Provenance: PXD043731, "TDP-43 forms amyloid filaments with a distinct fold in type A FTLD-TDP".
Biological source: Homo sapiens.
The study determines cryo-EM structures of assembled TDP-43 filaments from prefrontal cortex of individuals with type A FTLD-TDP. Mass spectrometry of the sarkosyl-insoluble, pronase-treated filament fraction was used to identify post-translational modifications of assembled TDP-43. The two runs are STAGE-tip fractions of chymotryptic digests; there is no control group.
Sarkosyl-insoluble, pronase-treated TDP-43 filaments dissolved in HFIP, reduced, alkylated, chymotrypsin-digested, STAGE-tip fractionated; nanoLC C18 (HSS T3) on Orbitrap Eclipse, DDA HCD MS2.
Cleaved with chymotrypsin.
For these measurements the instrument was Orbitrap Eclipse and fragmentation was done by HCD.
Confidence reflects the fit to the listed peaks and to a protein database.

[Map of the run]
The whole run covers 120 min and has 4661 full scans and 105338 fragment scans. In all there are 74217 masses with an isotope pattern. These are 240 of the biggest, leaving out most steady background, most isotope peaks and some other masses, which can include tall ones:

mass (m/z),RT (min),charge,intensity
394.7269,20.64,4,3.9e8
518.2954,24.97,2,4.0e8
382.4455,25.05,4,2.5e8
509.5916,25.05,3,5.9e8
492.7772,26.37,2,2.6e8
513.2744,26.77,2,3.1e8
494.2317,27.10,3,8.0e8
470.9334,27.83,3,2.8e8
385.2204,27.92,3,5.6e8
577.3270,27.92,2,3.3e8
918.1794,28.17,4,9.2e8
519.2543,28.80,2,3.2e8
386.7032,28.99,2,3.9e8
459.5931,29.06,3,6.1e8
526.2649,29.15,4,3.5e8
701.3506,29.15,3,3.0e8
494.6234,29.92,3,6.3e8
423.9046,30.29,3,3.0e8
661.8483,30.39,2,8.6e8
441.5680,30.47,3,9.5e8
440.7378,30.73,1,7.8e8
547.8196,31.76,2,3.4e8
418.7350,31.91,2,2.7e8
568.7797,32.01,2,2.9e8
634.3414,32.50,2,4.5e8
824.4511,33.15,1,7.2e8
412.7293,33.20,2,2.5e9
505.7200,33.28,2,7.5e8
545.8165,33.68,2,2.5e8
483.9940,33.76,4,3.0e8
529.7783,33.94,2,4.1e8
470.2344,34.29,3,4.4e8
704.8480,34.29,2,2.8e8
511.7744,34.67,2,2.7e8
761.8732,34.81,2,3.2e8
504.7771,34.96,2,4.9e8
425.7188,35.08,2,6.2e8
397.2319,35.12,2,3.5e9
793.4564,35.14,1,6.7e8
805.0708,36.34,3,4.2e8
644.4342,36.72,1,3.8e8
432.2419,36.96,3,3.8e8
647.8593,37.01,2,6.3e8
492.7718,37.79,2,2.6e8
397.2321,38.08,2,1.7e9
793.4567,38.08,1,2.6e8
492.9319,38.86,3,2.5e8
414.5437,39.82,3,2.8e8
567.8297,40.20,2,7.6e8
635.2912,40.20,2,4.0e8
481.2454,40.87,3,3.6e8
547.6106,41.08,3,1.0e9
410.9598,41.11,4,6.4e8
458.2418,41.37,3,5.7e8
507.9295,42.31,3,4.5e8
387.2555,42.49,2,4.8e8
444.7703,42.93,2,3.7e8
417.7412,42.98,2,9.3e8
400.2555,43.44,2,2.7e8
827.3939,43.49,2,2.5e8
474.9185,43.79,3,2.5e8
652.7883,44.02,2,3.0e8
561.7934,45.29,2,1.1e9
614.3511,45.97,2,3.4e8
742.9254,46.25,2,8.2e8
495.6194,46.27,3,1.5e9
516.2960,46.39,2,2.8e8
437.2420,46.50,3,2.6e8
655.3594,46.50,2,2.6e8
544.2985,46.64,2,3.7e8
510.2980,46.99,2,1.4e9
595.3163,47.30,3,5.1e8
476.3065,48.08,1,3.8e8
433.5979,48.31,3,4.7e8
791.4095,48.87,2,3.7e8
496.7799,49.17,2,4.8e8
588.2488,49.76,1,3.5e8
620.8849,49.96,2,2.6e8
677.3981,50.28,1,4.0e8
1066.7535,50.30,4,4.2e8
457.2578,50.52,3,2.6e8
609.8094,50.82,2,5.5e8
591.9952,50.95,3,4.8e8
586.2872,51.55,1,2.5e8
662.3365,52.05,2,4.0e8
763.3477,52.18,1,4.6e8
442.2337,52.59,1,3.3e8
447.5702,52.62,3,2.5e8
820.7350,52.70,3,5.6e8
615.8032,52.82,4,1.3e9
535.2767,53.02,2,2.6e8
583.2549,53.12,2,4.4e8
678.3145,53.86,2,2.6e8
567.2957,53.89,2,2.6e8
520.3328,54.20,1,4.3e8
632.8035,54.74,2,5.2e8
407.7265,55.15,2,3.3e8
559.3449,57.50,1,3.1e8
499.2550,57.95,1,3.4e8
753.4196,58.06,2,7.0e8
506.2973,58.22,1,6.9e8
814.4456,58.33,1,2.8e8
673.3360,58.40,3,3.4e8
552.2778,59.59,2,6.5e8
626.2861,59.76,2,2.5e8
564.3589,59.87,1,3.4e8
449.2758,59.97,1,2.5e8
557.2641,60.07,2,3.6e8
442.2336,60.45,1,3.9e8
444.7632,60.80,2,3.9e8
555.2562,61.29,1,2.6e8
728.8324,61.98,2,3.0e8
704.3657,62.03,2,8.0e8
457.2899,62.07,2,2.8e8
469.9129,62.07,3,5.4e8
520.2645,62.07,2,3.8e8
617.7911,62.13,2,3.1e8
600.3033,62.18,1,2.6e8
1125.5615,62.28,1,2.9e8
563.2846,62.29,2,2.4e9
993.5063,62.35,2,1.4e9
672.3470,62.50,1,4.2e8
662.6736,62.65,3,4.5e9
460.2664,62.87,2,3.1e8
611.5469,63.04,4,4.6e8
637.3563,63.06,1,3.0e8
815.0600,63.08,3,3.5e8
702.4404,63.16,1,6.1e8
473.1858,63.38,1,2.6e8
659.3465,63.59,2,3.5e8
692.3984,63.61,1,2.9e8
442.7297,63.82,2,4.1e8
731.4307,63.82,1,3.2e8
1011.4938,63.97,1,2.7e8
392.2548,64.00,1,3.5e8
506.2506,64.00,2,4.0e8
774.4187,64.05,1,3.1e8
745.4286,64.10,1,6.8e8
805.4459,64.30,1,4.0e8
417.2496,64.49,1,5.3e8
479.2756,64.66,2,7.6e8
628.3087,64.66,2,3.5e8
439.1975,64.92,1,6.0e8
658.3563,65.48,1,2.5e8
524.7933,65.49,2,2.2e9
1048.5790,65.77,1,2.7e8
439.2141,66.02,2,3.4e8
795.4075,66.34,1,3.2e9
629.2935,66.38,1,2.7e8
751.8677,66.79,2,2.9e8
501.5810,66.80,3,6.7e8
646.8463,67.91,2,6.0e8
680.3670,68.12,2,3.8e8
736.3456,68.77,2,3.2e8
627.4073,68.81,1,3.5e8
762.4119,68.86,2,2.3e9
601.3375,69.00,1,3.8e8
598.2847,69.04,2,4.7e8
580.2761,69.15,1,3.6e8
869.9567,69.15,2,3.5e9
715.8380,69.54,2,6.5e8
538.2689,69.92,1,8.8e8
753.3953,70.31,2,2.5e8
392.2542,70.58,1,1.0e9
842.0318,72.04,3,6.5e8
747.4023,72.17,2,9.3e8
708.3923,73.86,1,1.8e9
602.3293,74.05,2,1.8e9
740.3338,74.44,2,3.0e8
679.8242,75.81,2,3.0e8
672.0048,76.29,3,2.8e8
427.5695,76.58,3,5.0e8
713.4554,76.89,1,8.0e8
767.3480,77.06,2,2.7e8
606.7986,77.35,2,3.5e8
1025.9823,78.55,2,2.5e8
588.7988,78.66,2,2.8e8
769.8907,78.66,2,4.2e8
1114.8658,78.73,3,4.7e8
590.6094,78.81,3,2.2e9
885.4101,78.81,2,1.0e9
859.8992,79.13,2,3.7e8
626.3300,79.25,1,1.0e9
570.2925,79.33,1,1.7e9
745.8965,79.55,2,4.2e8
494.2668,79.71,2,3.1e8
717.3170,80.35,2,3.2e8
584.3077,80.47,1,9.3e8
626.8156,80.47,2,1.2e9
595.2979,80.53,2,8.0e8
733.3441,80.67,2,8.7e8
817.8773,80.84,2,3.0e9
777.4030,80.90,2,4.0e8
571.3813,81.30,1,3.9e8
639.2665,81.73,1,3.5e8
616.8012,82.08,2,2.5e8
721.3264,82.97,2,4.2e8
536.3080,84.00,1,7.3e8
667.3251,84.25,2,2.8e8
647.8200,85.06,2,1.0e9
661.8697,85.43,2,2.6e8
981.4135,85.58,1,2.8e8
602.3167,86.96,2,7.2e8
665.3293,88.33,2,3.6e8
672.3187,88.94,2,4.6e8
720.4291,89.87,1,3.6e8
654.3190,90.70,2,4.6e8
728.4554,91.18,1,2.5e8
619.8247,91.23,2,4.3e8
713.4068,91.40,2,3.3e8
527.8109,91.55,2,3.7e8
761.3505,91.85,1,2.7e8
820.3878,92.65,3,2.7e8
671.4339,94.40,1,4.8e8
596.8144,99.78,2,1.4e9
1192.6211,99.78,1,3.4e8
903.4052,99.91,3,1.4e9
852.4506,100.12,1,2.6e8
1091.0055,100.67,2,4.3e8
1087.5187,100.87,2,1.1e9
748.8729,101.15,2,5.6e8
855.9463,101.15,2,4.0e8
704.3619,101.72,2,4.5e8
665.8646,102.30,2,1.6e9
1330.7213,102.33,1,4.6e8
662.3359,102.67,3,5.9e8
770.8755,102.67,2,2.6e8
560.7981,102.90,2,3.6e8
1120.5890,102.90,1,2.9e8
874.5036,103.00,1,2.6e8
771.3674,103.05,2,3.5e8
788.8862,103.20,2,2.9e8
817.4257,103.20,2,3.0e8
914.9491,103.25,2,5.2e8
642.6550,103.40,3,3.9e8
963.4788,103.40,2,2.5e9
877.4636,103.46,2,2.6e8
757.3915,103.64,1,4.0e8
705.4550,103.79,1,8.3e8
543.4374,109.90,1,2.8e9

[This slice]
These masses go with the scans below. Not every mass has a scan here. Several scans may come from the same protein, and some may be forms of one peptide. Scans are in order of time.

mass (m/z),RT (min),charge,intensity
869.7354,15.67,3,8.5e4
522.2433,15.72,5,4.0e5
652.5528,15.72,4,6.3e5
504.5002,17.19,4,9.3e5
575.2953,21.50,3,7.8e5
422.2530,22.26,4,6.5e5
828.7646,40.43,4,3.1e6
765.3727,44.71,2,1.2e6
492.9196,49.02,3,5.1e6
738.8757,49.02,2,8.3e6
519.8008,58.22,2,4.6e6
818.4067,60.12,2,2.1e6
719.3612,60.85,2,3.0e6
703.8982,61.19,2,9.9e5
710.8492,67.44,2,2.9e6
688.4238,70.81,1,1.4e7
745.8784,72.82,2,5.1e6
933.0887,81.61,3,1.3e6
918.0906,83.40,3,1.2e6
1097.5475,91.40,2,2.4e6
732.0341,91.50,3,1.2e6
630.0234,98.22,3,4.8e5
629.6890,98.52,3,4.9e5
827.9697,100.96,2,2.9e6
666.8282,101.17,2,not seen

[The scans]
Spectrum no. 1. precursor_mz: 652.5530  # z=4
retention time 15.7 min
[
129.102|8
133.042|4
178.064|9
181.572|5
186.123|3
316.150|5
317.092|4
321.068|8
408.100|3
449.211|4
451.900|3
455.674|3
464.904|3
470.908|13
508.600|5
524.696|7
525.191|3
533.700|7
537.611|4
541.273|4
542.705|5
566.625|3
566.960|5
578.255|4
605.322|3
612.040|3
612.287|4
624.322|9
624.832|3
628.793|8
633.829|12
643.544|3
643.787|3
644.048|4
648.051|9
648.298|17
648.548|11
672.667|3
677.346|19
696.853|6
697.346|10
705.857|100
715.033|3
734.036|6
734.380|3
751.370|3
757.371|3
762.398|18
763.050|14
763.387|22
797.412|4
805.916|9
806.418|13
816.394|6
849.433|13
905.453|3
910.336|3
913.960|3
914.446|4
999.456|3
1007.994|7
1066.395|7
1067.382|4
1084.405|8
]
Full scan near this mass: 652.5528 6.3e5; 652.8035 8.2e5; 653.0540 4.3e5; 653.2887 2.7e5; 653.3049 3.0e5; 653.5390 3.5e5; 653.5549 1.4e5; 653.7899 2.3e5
Explained peaks: 541.273: y10++, 605.322: y11++, 633.829: y12++, 677.346: y13++, 451.900: y13+++, 705.857: y14++, 470.908: y14+++, 762.398: y15++, 508.600: y15+++, 805.916: y16++, 537.611: y16+++, 849.433: y17++, 566.625: y17+++, 913.960: y18++, 1007.994: y20++, 715.033: y21+++, 734.036: y22+++, 763.050: y23+++, 816.394: y24+++, 321.068: b2, 408.100: b3, 910.336: b8, 455.674: b8++, 1084.405: b10, 542.705: b10++, 624.832: y12-H2O++, 696.853: y14-H2O++, 697.346: y14-NH3++, 797.412: y16-NH3++, 1066.395: b10-H2O, 1067.382: b10-NH3, 533.700: b10-H2O++, 133.042: a1, 648.051: precursor-H2O++++, 648.298: precursor-NH3++++, 186.123: internal GK, 566.960: y17+++ iso1, 648.548: precursor-NH3++++ iso1, 763.387: y23+++ iso1, 806.418: y16++ iso1
Top candidate: C(cam)C(cam)SGKSTESSIGSGKTSGSRTPGRY
Conf.: 99%
Other candidates: none

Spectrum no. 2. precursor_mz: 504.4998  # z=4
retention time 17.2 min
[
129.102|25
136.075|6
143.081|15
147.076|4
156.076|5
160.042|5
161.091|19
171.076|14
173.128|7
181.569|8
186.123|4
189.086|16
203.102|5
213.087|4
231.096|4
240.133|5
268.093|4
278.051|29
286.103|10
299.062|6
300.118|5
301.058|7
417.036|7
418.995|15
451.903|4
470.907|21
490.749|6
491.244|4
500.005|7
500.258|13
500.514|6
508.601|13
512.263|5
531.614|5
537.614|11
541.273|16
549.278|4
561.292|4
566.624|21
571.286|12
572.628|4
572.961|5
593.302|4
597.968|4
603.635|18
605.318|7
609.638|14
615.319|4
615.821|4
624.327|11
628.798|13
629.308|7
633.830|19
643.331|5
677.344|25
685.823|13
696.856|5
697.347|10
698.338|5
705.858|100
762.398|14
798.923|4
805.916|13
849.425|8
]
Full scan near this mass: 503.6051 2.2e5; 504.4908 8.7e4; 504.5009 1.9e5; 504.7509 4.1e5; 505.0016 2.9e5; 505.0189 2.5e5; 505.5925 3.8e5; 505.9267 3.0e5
Against scan 1, the neutral mass is about 592.21 Da lighter. Recurring here: scan 1's y14++, y14+++, y15++, y15+++, y16++, y16+++, y17++ and y17+++.
Explained peaks: 593.302: y5, 490.749: y9++, 541.273: y10++, 605.318: y11++, 633.830: y12++, 677.344: y13++, 451.903: y13+++, 705.858: y14++, 470.907: y14+++, 762.398: y15++, 508.601: y15+++, 805.916: y16++, 537.614: y16+++, 849.425: y17++, 566.624: y17+++, 609.638: y18+++, 189.086: b2, 696.856: y14-H2O++, 697.347: y14-NH3++, 171.076: b2-H2O, 300.118: b3-H2O, 161.091: a2, 186.123: internal GK, 203.102: internal TE-CO, 213.087: internal TE-H2O, 231.096: internal TE, 136.075: immonium Y
Top candidate: STESSIGSGKTSGSRTPGRY
Conf.: 99%
Other candidates: none

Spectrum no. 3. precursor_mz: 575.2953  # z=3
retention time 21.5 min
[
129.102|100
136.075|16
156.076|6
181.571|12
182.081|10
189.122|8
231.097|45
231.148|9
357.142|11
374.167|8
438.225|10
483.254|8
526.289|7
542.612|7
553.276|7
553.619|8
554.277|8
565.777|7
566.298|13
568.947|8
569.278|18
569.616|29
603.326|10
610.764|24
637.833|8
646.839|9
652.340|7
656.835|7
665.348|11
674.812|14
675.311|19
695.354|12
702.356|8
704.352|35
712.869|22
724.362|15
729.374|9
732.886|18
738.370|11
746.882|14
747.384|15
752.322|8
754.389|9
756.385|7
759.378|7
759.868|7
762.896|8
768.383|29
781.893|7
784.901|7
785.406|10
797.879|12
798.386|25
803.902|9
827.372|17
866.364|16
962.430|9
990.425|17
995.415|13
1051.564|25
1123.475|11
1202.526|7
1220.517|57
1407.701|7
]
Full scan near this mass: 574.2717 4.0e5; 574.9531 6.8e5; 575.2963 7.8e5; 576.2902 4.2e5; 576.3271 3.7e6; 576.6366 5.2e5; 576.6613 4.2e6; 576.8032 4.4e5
Explained peaks: 189.122: y2, 553.276: b5, 652.340: b6, 1051.564: b10, 526.289: b10++, 603.326: b12++, 646.839: b13++, 1407.701: b14, 704.352: b14++, 768.383: b15++, 803.902: b16++, 566.298: b11-NH3++, 637.833: b13-H2O++, 695.354: b14-H2O++, 759.378: b15-H2O++, 759.868: b15-NH3++, 569.616: precursor-NH3+++, 357.142: internal PGSD
Top candidate: LSQSHVARATPGSDQAV
Conf.: 99%
Other candidates: none

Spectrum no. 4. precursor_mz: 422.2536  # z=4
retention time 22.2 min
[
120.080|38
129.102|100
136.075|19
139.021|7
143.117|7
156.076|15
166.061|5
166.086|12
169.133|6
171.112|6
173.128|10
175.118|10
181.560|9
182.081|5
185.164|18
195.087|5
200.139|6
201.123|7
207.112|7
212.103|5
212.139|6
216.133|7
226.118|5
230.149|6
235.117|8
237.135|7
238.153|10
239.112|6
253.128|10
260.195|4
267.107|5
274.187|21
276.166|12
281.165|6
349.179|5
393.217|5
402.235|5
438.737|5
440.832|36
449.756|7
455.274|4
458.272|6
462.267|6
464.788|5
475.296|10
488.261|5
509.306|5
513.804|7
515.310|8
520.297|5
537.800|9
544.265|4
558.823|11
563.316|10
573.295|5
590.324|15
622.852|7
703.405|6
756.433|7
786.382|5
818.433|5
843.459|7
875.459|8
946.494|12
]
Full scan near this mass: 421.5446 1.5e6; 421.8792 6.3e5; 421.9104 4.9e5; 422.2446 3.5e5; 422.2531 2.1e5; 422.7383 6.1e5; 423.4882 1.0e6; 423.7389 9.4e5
Explained peaks: 175.118: y1, 276.166: y2, 475.296: y4, 238.153: y4++, 590.324: y5, 703.405: y6, 818.433: y7, 875.459: y8, 946.494: y9, 537.800: y10++, 622.852: y12++, 458.272: y13+++, 756.433: b15++, 573.295: y5-NH3, 185.164: a2
Top candidate: LVTKAVKAGDIDAKTR
Conf.: 99%
Other candidates: none

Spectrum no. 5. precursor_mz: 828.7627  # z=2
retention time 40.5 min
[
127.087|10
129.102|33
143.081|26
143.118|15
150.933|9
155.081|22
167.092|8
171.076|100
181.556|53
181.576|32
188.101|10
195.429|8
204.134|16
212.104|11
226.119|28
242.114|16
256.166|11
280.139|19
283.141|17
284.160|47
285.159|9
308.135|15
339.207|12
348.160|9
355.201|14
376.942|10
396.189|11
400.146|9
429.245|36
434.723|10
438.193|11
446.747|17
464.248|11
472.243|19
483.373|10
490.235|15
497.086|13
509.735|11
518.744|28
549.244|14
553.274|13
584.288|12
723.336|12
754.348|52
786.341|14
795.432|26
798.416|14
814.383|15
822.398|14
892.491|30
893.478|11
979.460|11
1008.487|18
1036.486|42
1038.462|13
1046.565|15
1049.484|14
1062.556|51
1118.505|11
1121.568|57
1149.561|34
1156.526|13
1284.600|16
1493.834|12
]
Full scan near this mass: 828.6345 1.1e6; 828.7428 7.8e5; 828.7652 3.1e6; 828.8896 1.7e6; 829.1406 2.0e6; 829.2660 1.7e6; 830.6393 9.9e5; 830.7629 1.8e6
Explained peaks: no ion series assigned
Top candidate: no reliable match

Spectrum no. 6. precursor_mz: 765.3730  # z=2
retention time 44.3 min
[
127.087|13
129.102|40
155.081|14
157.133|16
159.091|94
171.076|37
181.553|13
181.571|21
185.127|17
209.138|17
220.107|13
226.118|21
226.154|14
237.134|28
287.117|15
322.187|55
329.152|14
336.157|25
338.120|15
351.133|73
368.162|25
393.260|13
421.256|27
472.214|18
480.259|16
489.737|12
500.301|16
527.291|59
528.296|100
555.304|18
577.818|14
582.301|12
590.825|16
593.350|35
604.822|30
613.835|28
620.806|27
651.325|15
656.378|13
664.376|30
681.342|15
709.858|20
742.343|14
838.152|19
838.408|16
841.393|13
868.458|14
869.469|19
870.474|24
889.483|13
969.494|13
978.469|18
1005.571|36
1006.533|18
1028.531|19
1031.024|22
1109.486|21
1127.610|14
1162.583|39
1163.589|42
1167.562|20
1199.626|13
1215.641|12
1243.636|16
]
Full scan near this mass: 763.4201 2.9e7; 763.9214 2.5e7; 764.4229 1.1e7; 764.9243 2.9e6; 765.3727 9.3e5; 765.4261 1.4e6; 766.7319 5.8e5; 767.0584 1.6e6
Explained peaks: 368.162: y2, 1109.486: y9, 185.127: b2, 322.187: b3, 421.256: b4, 664.376: b6, 889.483: b8, 1162.583: b11, 157.133: a2, 393.260: a4, 480.259: internal HVKD, 159.091: immonium W, 1163.589: b11 iso1
Top candidate: IAHVKDPQSGEWY
Conf.: 99%
Other candidates: none

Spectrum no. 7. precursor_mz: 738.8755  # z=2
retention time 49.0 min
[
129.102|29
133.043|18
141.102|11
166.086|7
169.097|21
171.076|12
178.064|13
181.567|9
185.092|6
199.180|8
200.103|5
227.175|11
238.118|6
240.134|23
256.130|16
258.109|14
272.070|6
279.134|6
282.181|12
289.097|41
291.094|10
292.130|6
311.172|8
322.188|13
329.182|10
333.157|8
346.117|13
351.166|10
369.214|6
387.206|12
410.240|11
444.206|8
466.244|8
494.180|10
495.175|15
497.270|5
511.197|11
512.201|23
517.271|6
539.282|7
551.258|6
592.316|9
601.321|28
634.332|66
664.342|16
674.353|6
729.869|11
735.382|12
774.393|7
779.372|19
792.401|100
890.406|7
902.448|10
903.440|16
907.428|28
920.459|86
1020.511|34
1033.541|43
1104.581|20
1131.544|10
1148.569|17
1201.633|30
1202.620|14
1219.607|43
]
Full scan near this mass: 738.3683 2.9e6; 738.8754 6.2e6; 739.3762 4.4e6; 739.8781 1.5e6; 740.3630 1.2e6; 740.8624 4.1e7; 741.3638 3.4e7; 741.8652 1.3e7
Explained peaks: 166.086: y1, 466.244: y4, 634.332: y6, 735.382: y7, 792.401: y8, 920.459: y9, 1033.541: y10, 517.271: y10++, 1104.581: y11, 1201.633: y12, 601.321: y12++, 444.206: b5, 774.393: y8-H2O, 902.448: y9-H2O, 903.440: y9-NH3, 592.316: y12-H2O++, 171.076: b2-H2O, 258.109: b3-H2O, 539.282: b6-H2O, 729.869: precursor-H2O++, 141.102: internal PA-CO, 169.097: internal PA, 185.092: internal SP, 238.118: internal SPA-H2O, 256.130: internal SPA, 282.181: internal PAL, 369.214: internal SPAL, 410.240: internal PALQ
Top candidate: STSPALQGTPASRGF
Conf.: 99%
Other candidates: none

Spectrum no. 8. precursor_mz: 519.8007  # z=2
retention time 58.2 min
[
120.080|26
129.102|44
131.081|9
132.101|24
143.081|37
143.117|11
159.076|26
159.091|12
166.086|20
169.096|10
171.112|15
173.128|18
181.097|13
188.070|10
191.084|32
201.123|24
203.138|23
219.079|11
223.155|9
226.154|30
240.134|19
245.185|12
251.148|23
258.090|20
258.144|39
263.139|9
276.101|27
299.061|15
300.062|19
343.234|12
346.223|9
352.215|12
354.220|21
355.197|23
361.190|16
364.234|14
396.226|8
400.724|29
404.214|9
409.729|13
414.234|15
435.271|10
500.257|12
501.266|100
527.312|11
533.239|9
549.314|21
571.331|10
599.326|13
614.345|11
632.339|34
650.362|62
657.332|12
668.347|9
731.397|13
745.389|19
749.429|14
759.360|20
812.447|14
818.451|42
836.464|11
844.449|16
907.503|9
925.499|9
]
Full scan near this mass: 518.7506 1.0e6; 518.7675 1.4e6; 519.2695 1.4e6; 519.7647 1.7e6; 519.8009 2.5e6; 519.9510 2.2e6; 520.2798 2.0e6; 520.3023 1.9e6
Explained peaks: 132.101: y1, 203.138: y2, 251.148: b2, 364.234: b3, 435.271: b4, 549.314: b6, 650.362: b7, 749.429: b8, 836.464: b9, 907.503: b10, 346.223: b3-H2O, 818.451: b9-H2O, 409.729: b9-H2O++, 223.155: a2, 240.134: internal GTV-H2O, 258.144: internal GTV
Top candidate: HLIAGGTVSAL
Conf.: 99%
Other candidates: none

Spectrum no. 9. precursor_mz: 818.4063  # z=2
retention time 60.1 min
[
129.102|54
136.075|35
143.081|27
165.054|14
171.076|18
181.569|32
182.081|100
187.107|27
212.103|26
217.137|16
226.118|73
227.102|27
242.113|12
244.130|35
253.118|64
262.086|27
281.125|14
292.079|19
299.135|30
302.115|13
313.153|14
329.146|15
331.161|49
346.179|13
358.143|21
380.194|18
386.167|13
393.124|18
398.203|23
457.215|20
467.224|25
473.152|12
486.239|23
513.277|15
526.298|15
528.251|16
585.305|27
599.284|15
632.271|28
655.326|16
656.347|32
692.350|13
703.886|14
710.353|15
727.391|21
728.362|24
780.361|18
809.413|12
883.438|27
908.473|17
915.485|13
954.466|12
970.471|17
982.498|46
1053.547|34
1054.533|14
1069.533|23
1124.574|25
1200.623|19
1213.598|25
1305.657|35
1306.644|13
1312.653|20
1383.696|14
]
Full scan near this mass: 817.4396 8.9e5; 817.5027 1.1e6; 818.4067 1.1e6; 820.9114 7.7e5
Explained peaks: 182.081: y1, 253.118: y2, 780.361: y7, 908.473: y8, 1305.657: y12, 244.130: b3, 331.161: b4, 728.362: b8, 1213.598: b12, 1312.653: b13, 1383.696: b14, 692.350: b14++, 226.118: b3-H2O, 313.153: b4-H2O, 710.353: b8-H2O, 809.413: precursor-H2O++, 281.125: internal SPN-H2O, 299.135: internal SPN, 358.143: internal PEM, 386.167: internal SPNS, 398.203: internal VSPN, 457.215: internal PEMV, 486.239: internal KPEM, 526.298: internal PNSVK, 528.251: internal PEMVA, 599.284: internal PEMVAA, 136.075: immonium Y
Top candidate: GSVSPNSVKPEMVAAY
Conf.: 99%
Other candidates: none

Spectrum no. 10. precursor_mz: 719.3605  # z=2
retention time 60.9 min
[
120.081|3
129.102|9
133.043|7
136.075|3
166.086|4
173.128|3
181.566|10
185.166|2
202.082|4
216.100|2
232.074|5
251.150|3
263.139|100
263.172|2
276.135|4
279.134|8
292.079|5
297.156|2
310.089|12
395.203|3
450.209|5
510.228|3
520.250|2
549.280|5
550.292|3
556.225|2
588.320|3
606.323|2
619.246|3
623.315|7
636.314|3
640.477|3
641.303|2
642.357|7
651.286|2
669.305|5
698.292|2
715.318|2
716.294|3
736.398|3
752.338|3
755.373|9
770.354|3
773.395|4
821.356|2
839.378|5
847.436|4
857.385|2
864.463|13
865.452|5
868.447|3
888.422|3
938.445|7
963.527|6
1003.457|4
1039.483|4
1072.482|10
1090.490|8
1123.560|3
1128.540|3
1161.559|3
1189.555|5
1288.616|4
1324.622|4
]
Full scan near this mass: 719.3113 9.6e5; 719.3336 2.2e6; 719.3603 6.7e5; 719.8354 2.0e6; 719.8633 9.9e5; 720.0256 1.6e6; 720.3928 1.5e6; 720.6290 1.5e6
Explained peaks: 395.203: y3, 510.228: y4, 623.315: y5, 736.398: y6, 864.463: y7, 963.527: y8, 1123.560: y9, 1324.622: y11, 847.436: y7-NH3, 297.156: b3-H2O, 173.128: a2, 133.043: immonium C(cam), 136.075: immonium Y
Top candidate: LSNC(cam)VQIIDRGY
Conf.: 90%
Other candidates: none

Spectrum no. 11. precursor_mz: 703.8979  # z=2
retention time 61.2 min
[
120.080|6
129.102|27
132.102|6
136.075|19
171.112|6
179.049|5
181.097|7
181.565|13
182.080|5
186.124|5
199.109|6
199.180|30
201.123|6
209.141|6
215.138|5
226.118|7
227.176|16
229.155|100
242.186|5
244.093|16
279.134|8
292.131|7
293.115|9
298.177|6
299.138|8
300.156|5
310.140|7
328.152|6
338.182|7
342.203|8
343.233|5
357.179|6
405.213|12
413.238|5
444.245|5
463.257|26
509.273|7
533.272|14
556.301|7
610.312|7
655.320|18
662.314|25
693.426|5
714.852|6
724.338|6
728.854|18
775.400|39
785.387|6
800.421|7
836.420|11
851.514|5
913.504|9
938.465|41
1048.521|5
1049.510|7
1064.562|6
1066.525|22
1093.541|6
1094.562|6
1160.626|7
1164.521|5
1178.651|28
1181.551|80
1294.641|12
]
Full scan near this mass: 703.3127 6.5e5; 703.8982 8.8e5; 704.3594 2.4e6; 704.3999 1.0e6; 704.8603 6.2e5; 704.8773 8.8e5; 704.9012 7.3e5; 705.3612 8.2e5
Explained peaks: 132.102: y1, 229.155: y2, 556.301: y5, 1064.562: y11, 242.186: b2, 343.233: b3, 693.426: b7, 1178.651: b12, 1160.626: b12-H2O, 310.140: internal PTE-H2O, 328.152: internal PTE, 357.179: internal SAPT, 509.273: internal PPGVSA
Top candidate: IKTPPGVSAPTEPL
Conf.: 90%
Other candidates: none

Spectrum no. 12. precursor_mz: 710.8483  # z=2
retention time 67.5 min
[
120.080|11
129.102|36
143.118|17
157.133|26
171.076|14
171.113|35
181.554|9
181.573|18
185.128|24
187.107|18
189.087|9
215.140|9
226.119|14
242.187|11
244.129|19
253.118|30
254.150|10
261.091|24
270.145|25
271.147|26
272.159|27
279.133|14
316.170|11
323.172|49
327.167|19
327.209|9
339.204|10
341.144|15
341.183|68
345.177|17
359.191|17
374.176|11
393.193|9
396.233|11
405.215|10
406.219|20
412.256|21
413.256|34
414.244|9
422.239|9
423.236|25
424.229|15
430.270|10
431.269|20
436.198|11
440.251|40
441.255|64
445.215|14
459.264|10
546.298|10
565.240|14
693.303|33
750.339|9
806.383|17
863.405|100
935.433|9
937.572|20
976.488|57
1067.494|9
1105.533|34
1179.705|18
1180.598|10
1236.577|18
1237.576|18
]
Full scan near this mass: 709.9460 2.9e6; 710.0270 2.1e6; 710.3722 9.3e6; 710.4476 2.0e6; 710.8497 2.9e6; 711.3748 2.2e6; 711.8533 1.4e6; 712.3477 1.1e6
Explained peaks: 436.198: y3, 565.240: y4, 693.303: y5, 806.383: y6, 863.405: y7, 976.488: y8, 1105.533: y9, 1236.577: y10, 185.128: b2, 316.170: b3, 445.215: b4, 157.133: a2, 374.176: internal LME, 412.256: internal LGIQ, 1237.576: y10 iso1
Top candidate: ALMELGIQEC(cam)TR
Conf.: 99%
Other candidates: none

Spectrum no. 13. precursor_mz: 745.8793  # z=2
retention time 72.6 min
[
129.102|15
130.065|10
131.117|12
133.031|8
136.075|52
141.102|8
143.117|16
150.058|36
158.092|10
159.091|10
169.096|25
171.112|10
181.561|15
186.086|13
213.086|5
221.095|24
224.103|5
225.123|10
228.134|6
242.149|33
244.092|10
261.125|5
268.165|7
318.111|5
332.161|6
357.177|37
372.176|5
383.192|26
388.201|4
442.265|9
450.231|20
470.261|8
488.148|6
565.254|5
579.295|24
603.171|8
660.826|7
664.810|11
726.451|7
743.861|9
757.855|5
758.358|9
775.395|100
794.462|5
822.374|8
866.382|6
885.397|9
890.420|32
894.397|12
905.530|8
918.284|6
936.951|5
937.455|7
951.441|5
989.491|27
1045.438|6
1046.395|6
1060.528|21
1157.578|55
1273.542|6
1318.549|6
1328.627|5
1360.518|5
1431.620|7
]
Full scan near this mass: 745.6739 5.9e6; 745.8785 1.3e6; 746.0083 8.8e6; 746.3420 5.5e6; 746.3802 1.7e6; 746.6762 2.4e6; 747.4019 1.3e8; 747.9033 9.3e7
Explained peaks: no ion series assigned
Top candidate: unknown

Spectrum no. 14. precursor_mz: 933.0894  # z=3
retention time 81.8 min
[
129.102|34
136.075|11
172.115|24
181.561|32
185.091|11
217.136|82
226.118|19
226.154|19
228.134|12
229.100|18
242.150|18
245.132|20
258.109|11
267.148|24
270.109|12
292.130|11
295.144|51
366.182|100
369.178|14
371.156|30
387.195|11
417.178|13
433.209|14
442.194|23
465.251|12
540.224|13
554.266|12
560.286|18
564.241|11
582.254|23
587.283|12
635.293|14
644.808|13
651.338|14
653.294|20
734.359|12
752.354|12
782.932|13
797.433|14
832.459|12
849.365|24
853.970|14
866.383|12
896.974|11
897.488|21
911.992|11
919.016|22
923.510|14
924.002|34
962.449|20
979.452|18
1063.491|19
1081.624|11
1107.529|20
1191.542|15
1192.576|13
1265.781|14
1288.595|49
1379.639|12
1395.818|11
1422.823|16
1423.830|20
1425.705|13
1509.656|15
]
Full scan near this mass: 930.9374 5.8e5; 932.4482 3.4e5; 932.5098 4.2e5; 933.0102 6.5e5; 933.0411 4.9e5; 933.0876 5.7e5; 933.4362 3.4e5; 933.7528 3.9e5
Explained peaks: 560.286: y4, 849.365: y6, 962.449: y7, 1063.491: y8, 1191.542: y9, 1288.595: y10, 644.808: y10++, 245.132: b2, 417.178: b4, 587.283: b6, 1379.639: b12, 292.130: y2-H2O, 217.136: a2, 540.224: internal IC(cam)EH, 136.075: immonium Y
Top candidate: MLGDGIQEEKDYEPQTIC(cam)EHLQY via the M+1 peak
Conf.: 90%
Other candidates: none

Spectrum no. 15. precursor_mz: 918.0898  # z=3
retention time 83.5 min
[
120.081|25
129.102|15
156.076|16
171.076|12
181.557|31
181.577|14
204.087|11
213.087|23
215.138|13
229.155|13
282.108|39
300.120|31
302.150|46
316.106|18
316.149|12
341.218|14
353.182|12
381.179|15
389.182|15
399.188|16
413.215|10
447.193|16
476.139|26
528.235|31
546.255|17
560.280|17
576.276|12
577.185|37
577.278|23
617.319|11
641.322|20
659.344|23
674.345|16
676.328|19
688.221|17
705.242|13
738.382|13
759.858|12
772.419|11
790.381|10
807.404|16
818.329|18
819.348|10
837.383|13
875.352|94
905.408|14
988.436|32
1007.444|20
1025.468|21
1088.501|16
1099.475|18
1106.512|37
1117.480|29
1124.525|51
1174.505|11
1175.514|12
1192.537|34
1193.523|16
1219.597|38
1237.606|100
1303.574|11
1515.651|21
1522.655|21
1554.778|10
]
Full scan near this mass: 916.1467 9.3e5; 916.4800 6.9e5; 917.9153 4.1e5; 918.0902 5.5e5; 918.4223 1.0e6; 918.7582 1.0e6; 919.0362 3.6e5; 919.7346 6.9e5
Explained peaks: 156.076: y1, 316.106: y2, 476.139: y3, 577.185: y4, 705.242: y5, 818.329: y6, 875.352: y7, 988.436: y8, 1117.480: y9, 1303.574: y11, 1515.651: y13, 837.383: b8, 1025.468: b10, 1124.525: b11, 1237.606: b12, 688.221: y5-NH3, 1099.475: y9-H2O, 819.348: b8-H2O, 1007.444: b10-H2O, 1106.512: b11-H2O, 1219.597: b12-H2O, 759.858: b15-H2O++, 215.138: a2, 213.087: internal PD, 282.108: internal PDS-H2O, 300.120: internal PDS, 316.149: internal SVE, 399.188: internal PDSV, 528.235: internal PDSVE
Top candidate: ELTSPGHDTSVLPDSVEIGLQTC(cam)C(cam)H
Conf.: 99%
Other candidates: none

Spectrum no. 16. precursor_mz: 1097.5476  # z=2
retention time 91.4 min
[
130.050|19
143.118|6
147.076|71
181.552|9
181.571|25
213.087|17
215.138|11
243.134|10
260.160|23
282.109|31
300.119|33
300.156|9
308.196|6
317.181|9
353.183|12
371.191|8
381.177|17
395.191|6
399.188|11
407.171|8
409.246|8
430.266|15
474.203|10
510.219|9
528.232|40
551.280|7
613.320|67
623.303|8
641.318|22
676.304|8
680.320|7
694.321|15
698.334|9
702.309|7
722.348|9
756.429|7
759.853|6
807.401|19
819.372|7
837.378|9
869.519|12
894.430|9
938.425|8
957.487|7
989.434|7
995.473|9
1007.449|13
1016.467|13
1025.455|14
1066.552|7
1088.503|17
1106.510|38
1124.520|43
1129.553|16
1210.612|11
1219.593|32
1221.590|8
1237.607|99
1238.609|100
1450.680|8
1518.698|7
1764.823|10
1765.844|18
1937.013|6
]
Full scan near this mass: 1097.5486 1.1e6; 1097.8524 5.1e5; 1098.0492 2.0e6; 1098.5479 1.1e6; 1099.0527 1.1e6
Against scan 15, the neutral mass is about 558.17 Da lighter. Shared peaks include that scan's b8, b10, b11 and b12. Moved by the same mass: scan 15's y5 to 147.076 (y1 here), y6 to 260.160 (y2 here), y7 to 317.181 (y3 here), y8 to 430.266 (y4 here), y13 to 957.487 (y9 here).
Explained peaks: 147.076: y1, 260.160: y2, 317.181: y3, 430.266: y4, 957.487: y9, 243.134: b2, 722.348: b7, 837.378: b8, 938.425: b9, 1025.455: b10, 1124.520: b11, 1237.607: b12, 1764.823: b17, 130.050: y1-NH3, 300.156: y3-NH3, 819.372: b8-H2O, 1007.449: b10-H2O, 1106.510: b11-H2O, 1219.593: b12-H2O, 1518.698: b15-H2O, 759.853: b15-H2O++, 215.138: a2, 213.087: internal PD, 282.109: internal PDS-H2O, 300.119: internal PDS, 399.188: internal PDSV, 528.232: internal PDSVE, 641.318: internal PDSVEI, 1238.609: b12 iso1
Top candidate: ELTSPGHDTSVLPDSVEIGLQ
Conf.: 99%
Other candidates: none

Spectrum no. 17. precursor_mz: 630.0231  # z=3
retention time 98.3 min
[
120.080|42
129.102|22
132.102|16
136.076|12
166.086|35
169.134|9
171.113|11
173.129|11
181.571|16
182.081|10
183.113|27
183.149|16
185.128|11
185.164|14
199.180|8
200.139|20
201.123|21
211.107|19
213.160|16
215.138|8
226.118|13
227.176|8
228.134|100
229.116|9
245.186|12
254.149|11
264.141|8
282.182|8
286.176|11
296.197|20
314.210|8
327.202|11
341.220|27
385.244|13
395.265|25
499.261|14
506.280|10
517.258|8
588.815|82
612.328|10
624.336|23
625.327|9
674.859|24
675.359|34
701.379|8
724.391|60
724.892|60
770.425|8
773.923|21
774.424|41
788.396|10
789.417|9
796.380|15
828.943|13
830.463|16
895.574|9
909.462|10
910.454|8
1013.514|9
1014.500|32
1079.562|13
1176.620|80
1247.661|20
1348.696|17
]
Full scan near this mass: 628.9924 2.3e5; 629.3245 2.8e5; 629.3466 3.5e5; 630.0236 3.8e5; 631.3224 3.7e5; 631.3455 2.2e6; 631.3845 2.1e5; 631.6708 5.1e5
Explained peaks: 166.086: y1, 796.380: y6, 909.462: y7, 1079.562: y9, 1176.620: y10, 588.815: y10++, 1247.661: y11, 624.336: y11++, 1348.696: y12, 674.859: y12++, 724.391: y13++, 773.923: y14++, 830.463: y15++, 228.134: b2, 341.220: b3, 211.107: b2-NH3, 200.139: a2, 171.113: internal GL, 173.129: internal VT-CO, 183.113: internal VT-H2O, 185.164: internal LV-CO, 199.180: internal LI-CO, 201.123: internal VT, 213.160: internal LV, 226.118: internal APG, 227.176: internal LI, 327.202: internal NLV, 120.080: immonium F, 675.359: y12++ iso1, 724.892: y13++ iso1, 774.424: y14++ iso1
Top candidate: LNLVVTAPGLIKRDAC(cam)F via the M+1 peak
Conf.: 99%
Other candidates: none

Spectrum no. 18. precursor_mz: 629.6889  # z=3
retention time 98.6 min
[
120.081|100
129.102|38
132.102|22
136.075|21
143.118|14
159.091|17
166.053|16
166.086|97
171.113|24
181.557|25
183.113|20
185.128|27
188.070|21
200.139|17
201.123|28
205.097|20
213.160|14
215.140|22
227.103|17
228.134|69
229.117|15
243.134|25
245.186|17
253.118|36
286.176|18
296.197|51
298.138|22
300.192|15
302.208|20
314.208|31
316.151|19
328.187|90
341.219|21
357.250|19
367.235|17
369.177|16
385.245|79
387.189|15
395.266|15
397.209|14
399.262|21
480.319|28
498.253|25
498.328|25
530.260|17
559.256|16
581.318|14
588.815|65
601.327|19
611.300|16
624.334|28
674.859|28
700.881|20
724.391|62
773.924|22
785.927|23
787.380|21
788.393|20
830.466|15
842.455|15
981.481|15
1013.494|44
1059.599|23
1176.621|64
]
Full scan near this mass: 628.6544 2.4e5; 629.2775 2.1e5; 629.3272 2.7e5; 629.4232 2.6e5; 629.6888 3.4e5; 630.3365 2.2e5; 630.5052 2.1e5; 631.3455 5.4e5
Explained peaks: 166.086: y1, 1176.621: y10, 588.815: y10++, 624.334: y11++, 674.859: y12++, 724.391: y13++, 773.924: y14++, 830.466: y15++, 228.134: b2, 341.219: b3, 200.139: a2, 300.192: internal VVT, 120.081: immonium F
Top candidate: LNLVVTAPGLIKRDAC(cam)F
Conf.: 90%
Other candidates: none

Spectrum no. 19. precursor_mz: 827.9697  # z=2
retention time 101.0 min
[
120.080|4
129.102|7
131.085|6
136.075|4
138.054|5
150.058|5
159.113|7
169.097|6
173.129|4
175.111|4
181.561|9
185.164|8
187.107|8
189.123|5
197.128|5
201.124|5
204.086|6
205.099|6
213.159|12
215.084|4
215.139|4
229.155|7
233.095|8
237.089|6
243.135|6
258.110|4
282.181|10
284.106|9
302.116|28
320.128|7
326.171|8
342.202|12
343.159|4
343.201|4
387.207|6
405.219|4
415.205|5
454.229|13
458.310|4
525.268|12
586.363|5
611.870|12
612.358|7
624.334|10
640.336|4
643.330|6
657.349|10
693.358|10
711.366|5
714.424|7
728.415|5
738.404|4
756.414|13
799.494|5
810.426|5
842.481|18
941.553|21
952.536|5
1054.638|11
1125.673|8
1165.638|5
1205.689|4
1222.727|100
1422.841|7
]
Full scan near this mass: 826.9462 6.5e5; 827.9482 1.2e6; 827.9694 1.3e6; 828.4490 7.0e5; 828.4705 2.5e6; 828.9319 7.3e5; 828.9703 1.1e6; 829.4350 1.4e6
Explained peaks: 458.310: y4, 586.363: y5, 714.424: y6, 842.481: y7, 941.553: y8, 1054.638: y9, 1125.673: y10, 1222.727: y11, 611.870: y11++, 1422.841: y13, 233.095: b2, 320.128: b3, 1205.689: y11-NH3, 215.084: b2-H2O, 302.116: b3-H2O, 415.205: b4-H2O, 205.099: a2, 169.097: internal PA, 173.129: internal SL-CO, 185.164: internal LV-CO, 201.124: internal SL, 213.159: internal LV, 282.181: internal LPA
Top candidate: MTSLPALVQQQGRLL
Conf.: 99%
Other candidates: none

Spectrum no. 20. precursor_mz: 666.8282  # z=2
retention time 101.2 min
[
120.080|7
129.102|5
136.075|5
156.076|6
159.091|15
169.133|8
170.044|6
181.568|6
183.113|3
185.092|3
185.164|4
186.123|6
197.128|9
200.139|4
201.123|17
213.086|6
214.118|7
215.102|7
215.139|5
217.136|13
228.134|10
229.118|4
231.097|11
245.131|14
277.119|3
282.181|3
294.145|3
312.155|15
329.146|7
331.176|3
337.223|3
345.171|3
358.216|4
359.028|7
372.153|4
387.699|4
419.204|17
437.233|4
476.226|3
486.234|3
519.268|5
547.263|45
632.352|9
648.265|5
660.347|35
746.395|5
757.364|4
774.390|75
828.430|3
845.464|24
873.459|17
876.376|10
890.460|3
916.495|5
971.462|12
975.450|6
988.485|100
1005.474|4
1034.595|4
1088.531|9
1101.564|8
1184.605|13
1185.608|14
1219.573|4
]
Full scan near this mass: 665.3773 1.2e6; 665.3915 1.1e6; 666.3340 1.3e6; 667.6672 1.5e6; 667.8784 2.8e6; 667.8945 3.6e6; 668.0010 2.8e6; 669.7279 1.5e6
Explained peaks: 156.076: y1, 372.153: y3, 648.265: y5, 876.376: y7, 975.450: y8, 1088.531: y9, 1219.573: y10, 245.131: b2, 358.216: b3, 217.136: a2, 120.080: immonium F
Top candidate: IMLVEVFESEH
Conf.: 90%
Other candidates: none

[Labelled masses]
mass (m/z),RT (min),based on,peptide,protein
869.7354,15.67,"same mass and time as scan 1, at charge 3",C(cam)C(cam)SGKSTESSIGSGKTSGSRTPGRY,ADGRL3
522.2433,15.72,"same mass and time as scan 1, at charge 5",C(cam)C(cam)SGKSTESSIGSGKTSGSRTPGRY,ADGRL3
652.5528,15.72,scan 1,C(cam)C(cam)SGKSTESSIGSGKTSGSRTPGRY,ADGRL3
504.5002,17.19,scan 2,STESSIGSGKTSGSRTPGRY,ADGRL3
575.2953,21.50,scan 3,LSQSHVARATPGSDQAV,NCDN
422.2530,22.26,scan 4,LVTKAVKAGDIDAKTR,NCDN
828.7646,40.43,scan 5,not assigned,-
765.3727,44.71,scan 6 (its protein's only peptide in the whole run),IAHVKDPQSGEWY,USP48 (rests on one peptide)
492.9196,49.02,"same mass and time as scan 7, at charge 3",STSPALQGTPASRGF,NCDN
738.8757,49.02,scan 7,STSPALQGTPASRGF,NCDN
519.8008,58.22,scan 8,HLIAGGTVSAL,NCDN
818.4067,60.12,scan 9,GSVSPNSVKPEMVAAY,NCDN
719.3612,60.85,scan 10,LSNC(cam)VQIIDRGY,ADGRL3
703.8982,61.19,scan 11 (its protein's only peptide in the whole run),IKTPPGVSAPTEPL,RBMS1 (rests on one peptide)
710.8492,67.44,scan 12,ALMELGIQEC(cam)TR,NCDN
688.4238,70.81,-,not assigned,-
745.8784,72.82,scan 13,not assigned,-
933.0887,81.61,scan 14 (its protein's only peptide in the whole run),MLGDGIQEEKDYEPQTIC(cam)EHLQY via the M+1 peak,USP48 (rests on one peptide)
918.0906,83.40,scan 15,ELTSPGHDTSVLPDSVEIGLQTC(cam)C(cam)H,NCDN
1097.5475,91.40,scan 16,ELTSPGHDTSVLPDSVEIGLQ,NCDN
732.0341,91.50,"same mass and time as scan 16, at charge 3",ELTSPGHDTSVLPDSVEIGLQ,NCDN
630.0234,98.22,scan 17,LNLVVTAPGLIKRDAC(cam)F via the M+1 peak,NCDN
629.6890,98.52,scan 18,LNLVVTAPGLIKRDAC(cam)F,NCDN
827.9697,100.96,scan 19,MTSLPALVQQQGRLL,NCDN
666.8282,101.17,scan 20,IMLVEVFESEH,ADGRL3

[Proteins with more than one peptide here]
- Scans 1, 2, 10 and 20: 4 peptides of Adhesion G protein-coupled receptor L3 (ADGRL3, Q9HAR2). These scans cover residues 954-964, 1120-1144 and 1215-1226 of its 1447 residues.
- Scans 3, 4, 7, 8, 9, 12, 15, 16, 17, 18 and 19: 10 peptides of Neurochondrin (NCDN, Q9UBB6). These scans cover residues 58-73, 171-181, 339-350, 499-523, 526-542, 550-564, 581-595, 603-619 and 672-687 of its 729 residues.
- Scans 6 and 14: 2 peptides of Ubiquitin carboxyl-terminal hydrolase 48 (USP48, Q86UV5). These scans cover residues 128-150 and 355-367 of its 1035 residues.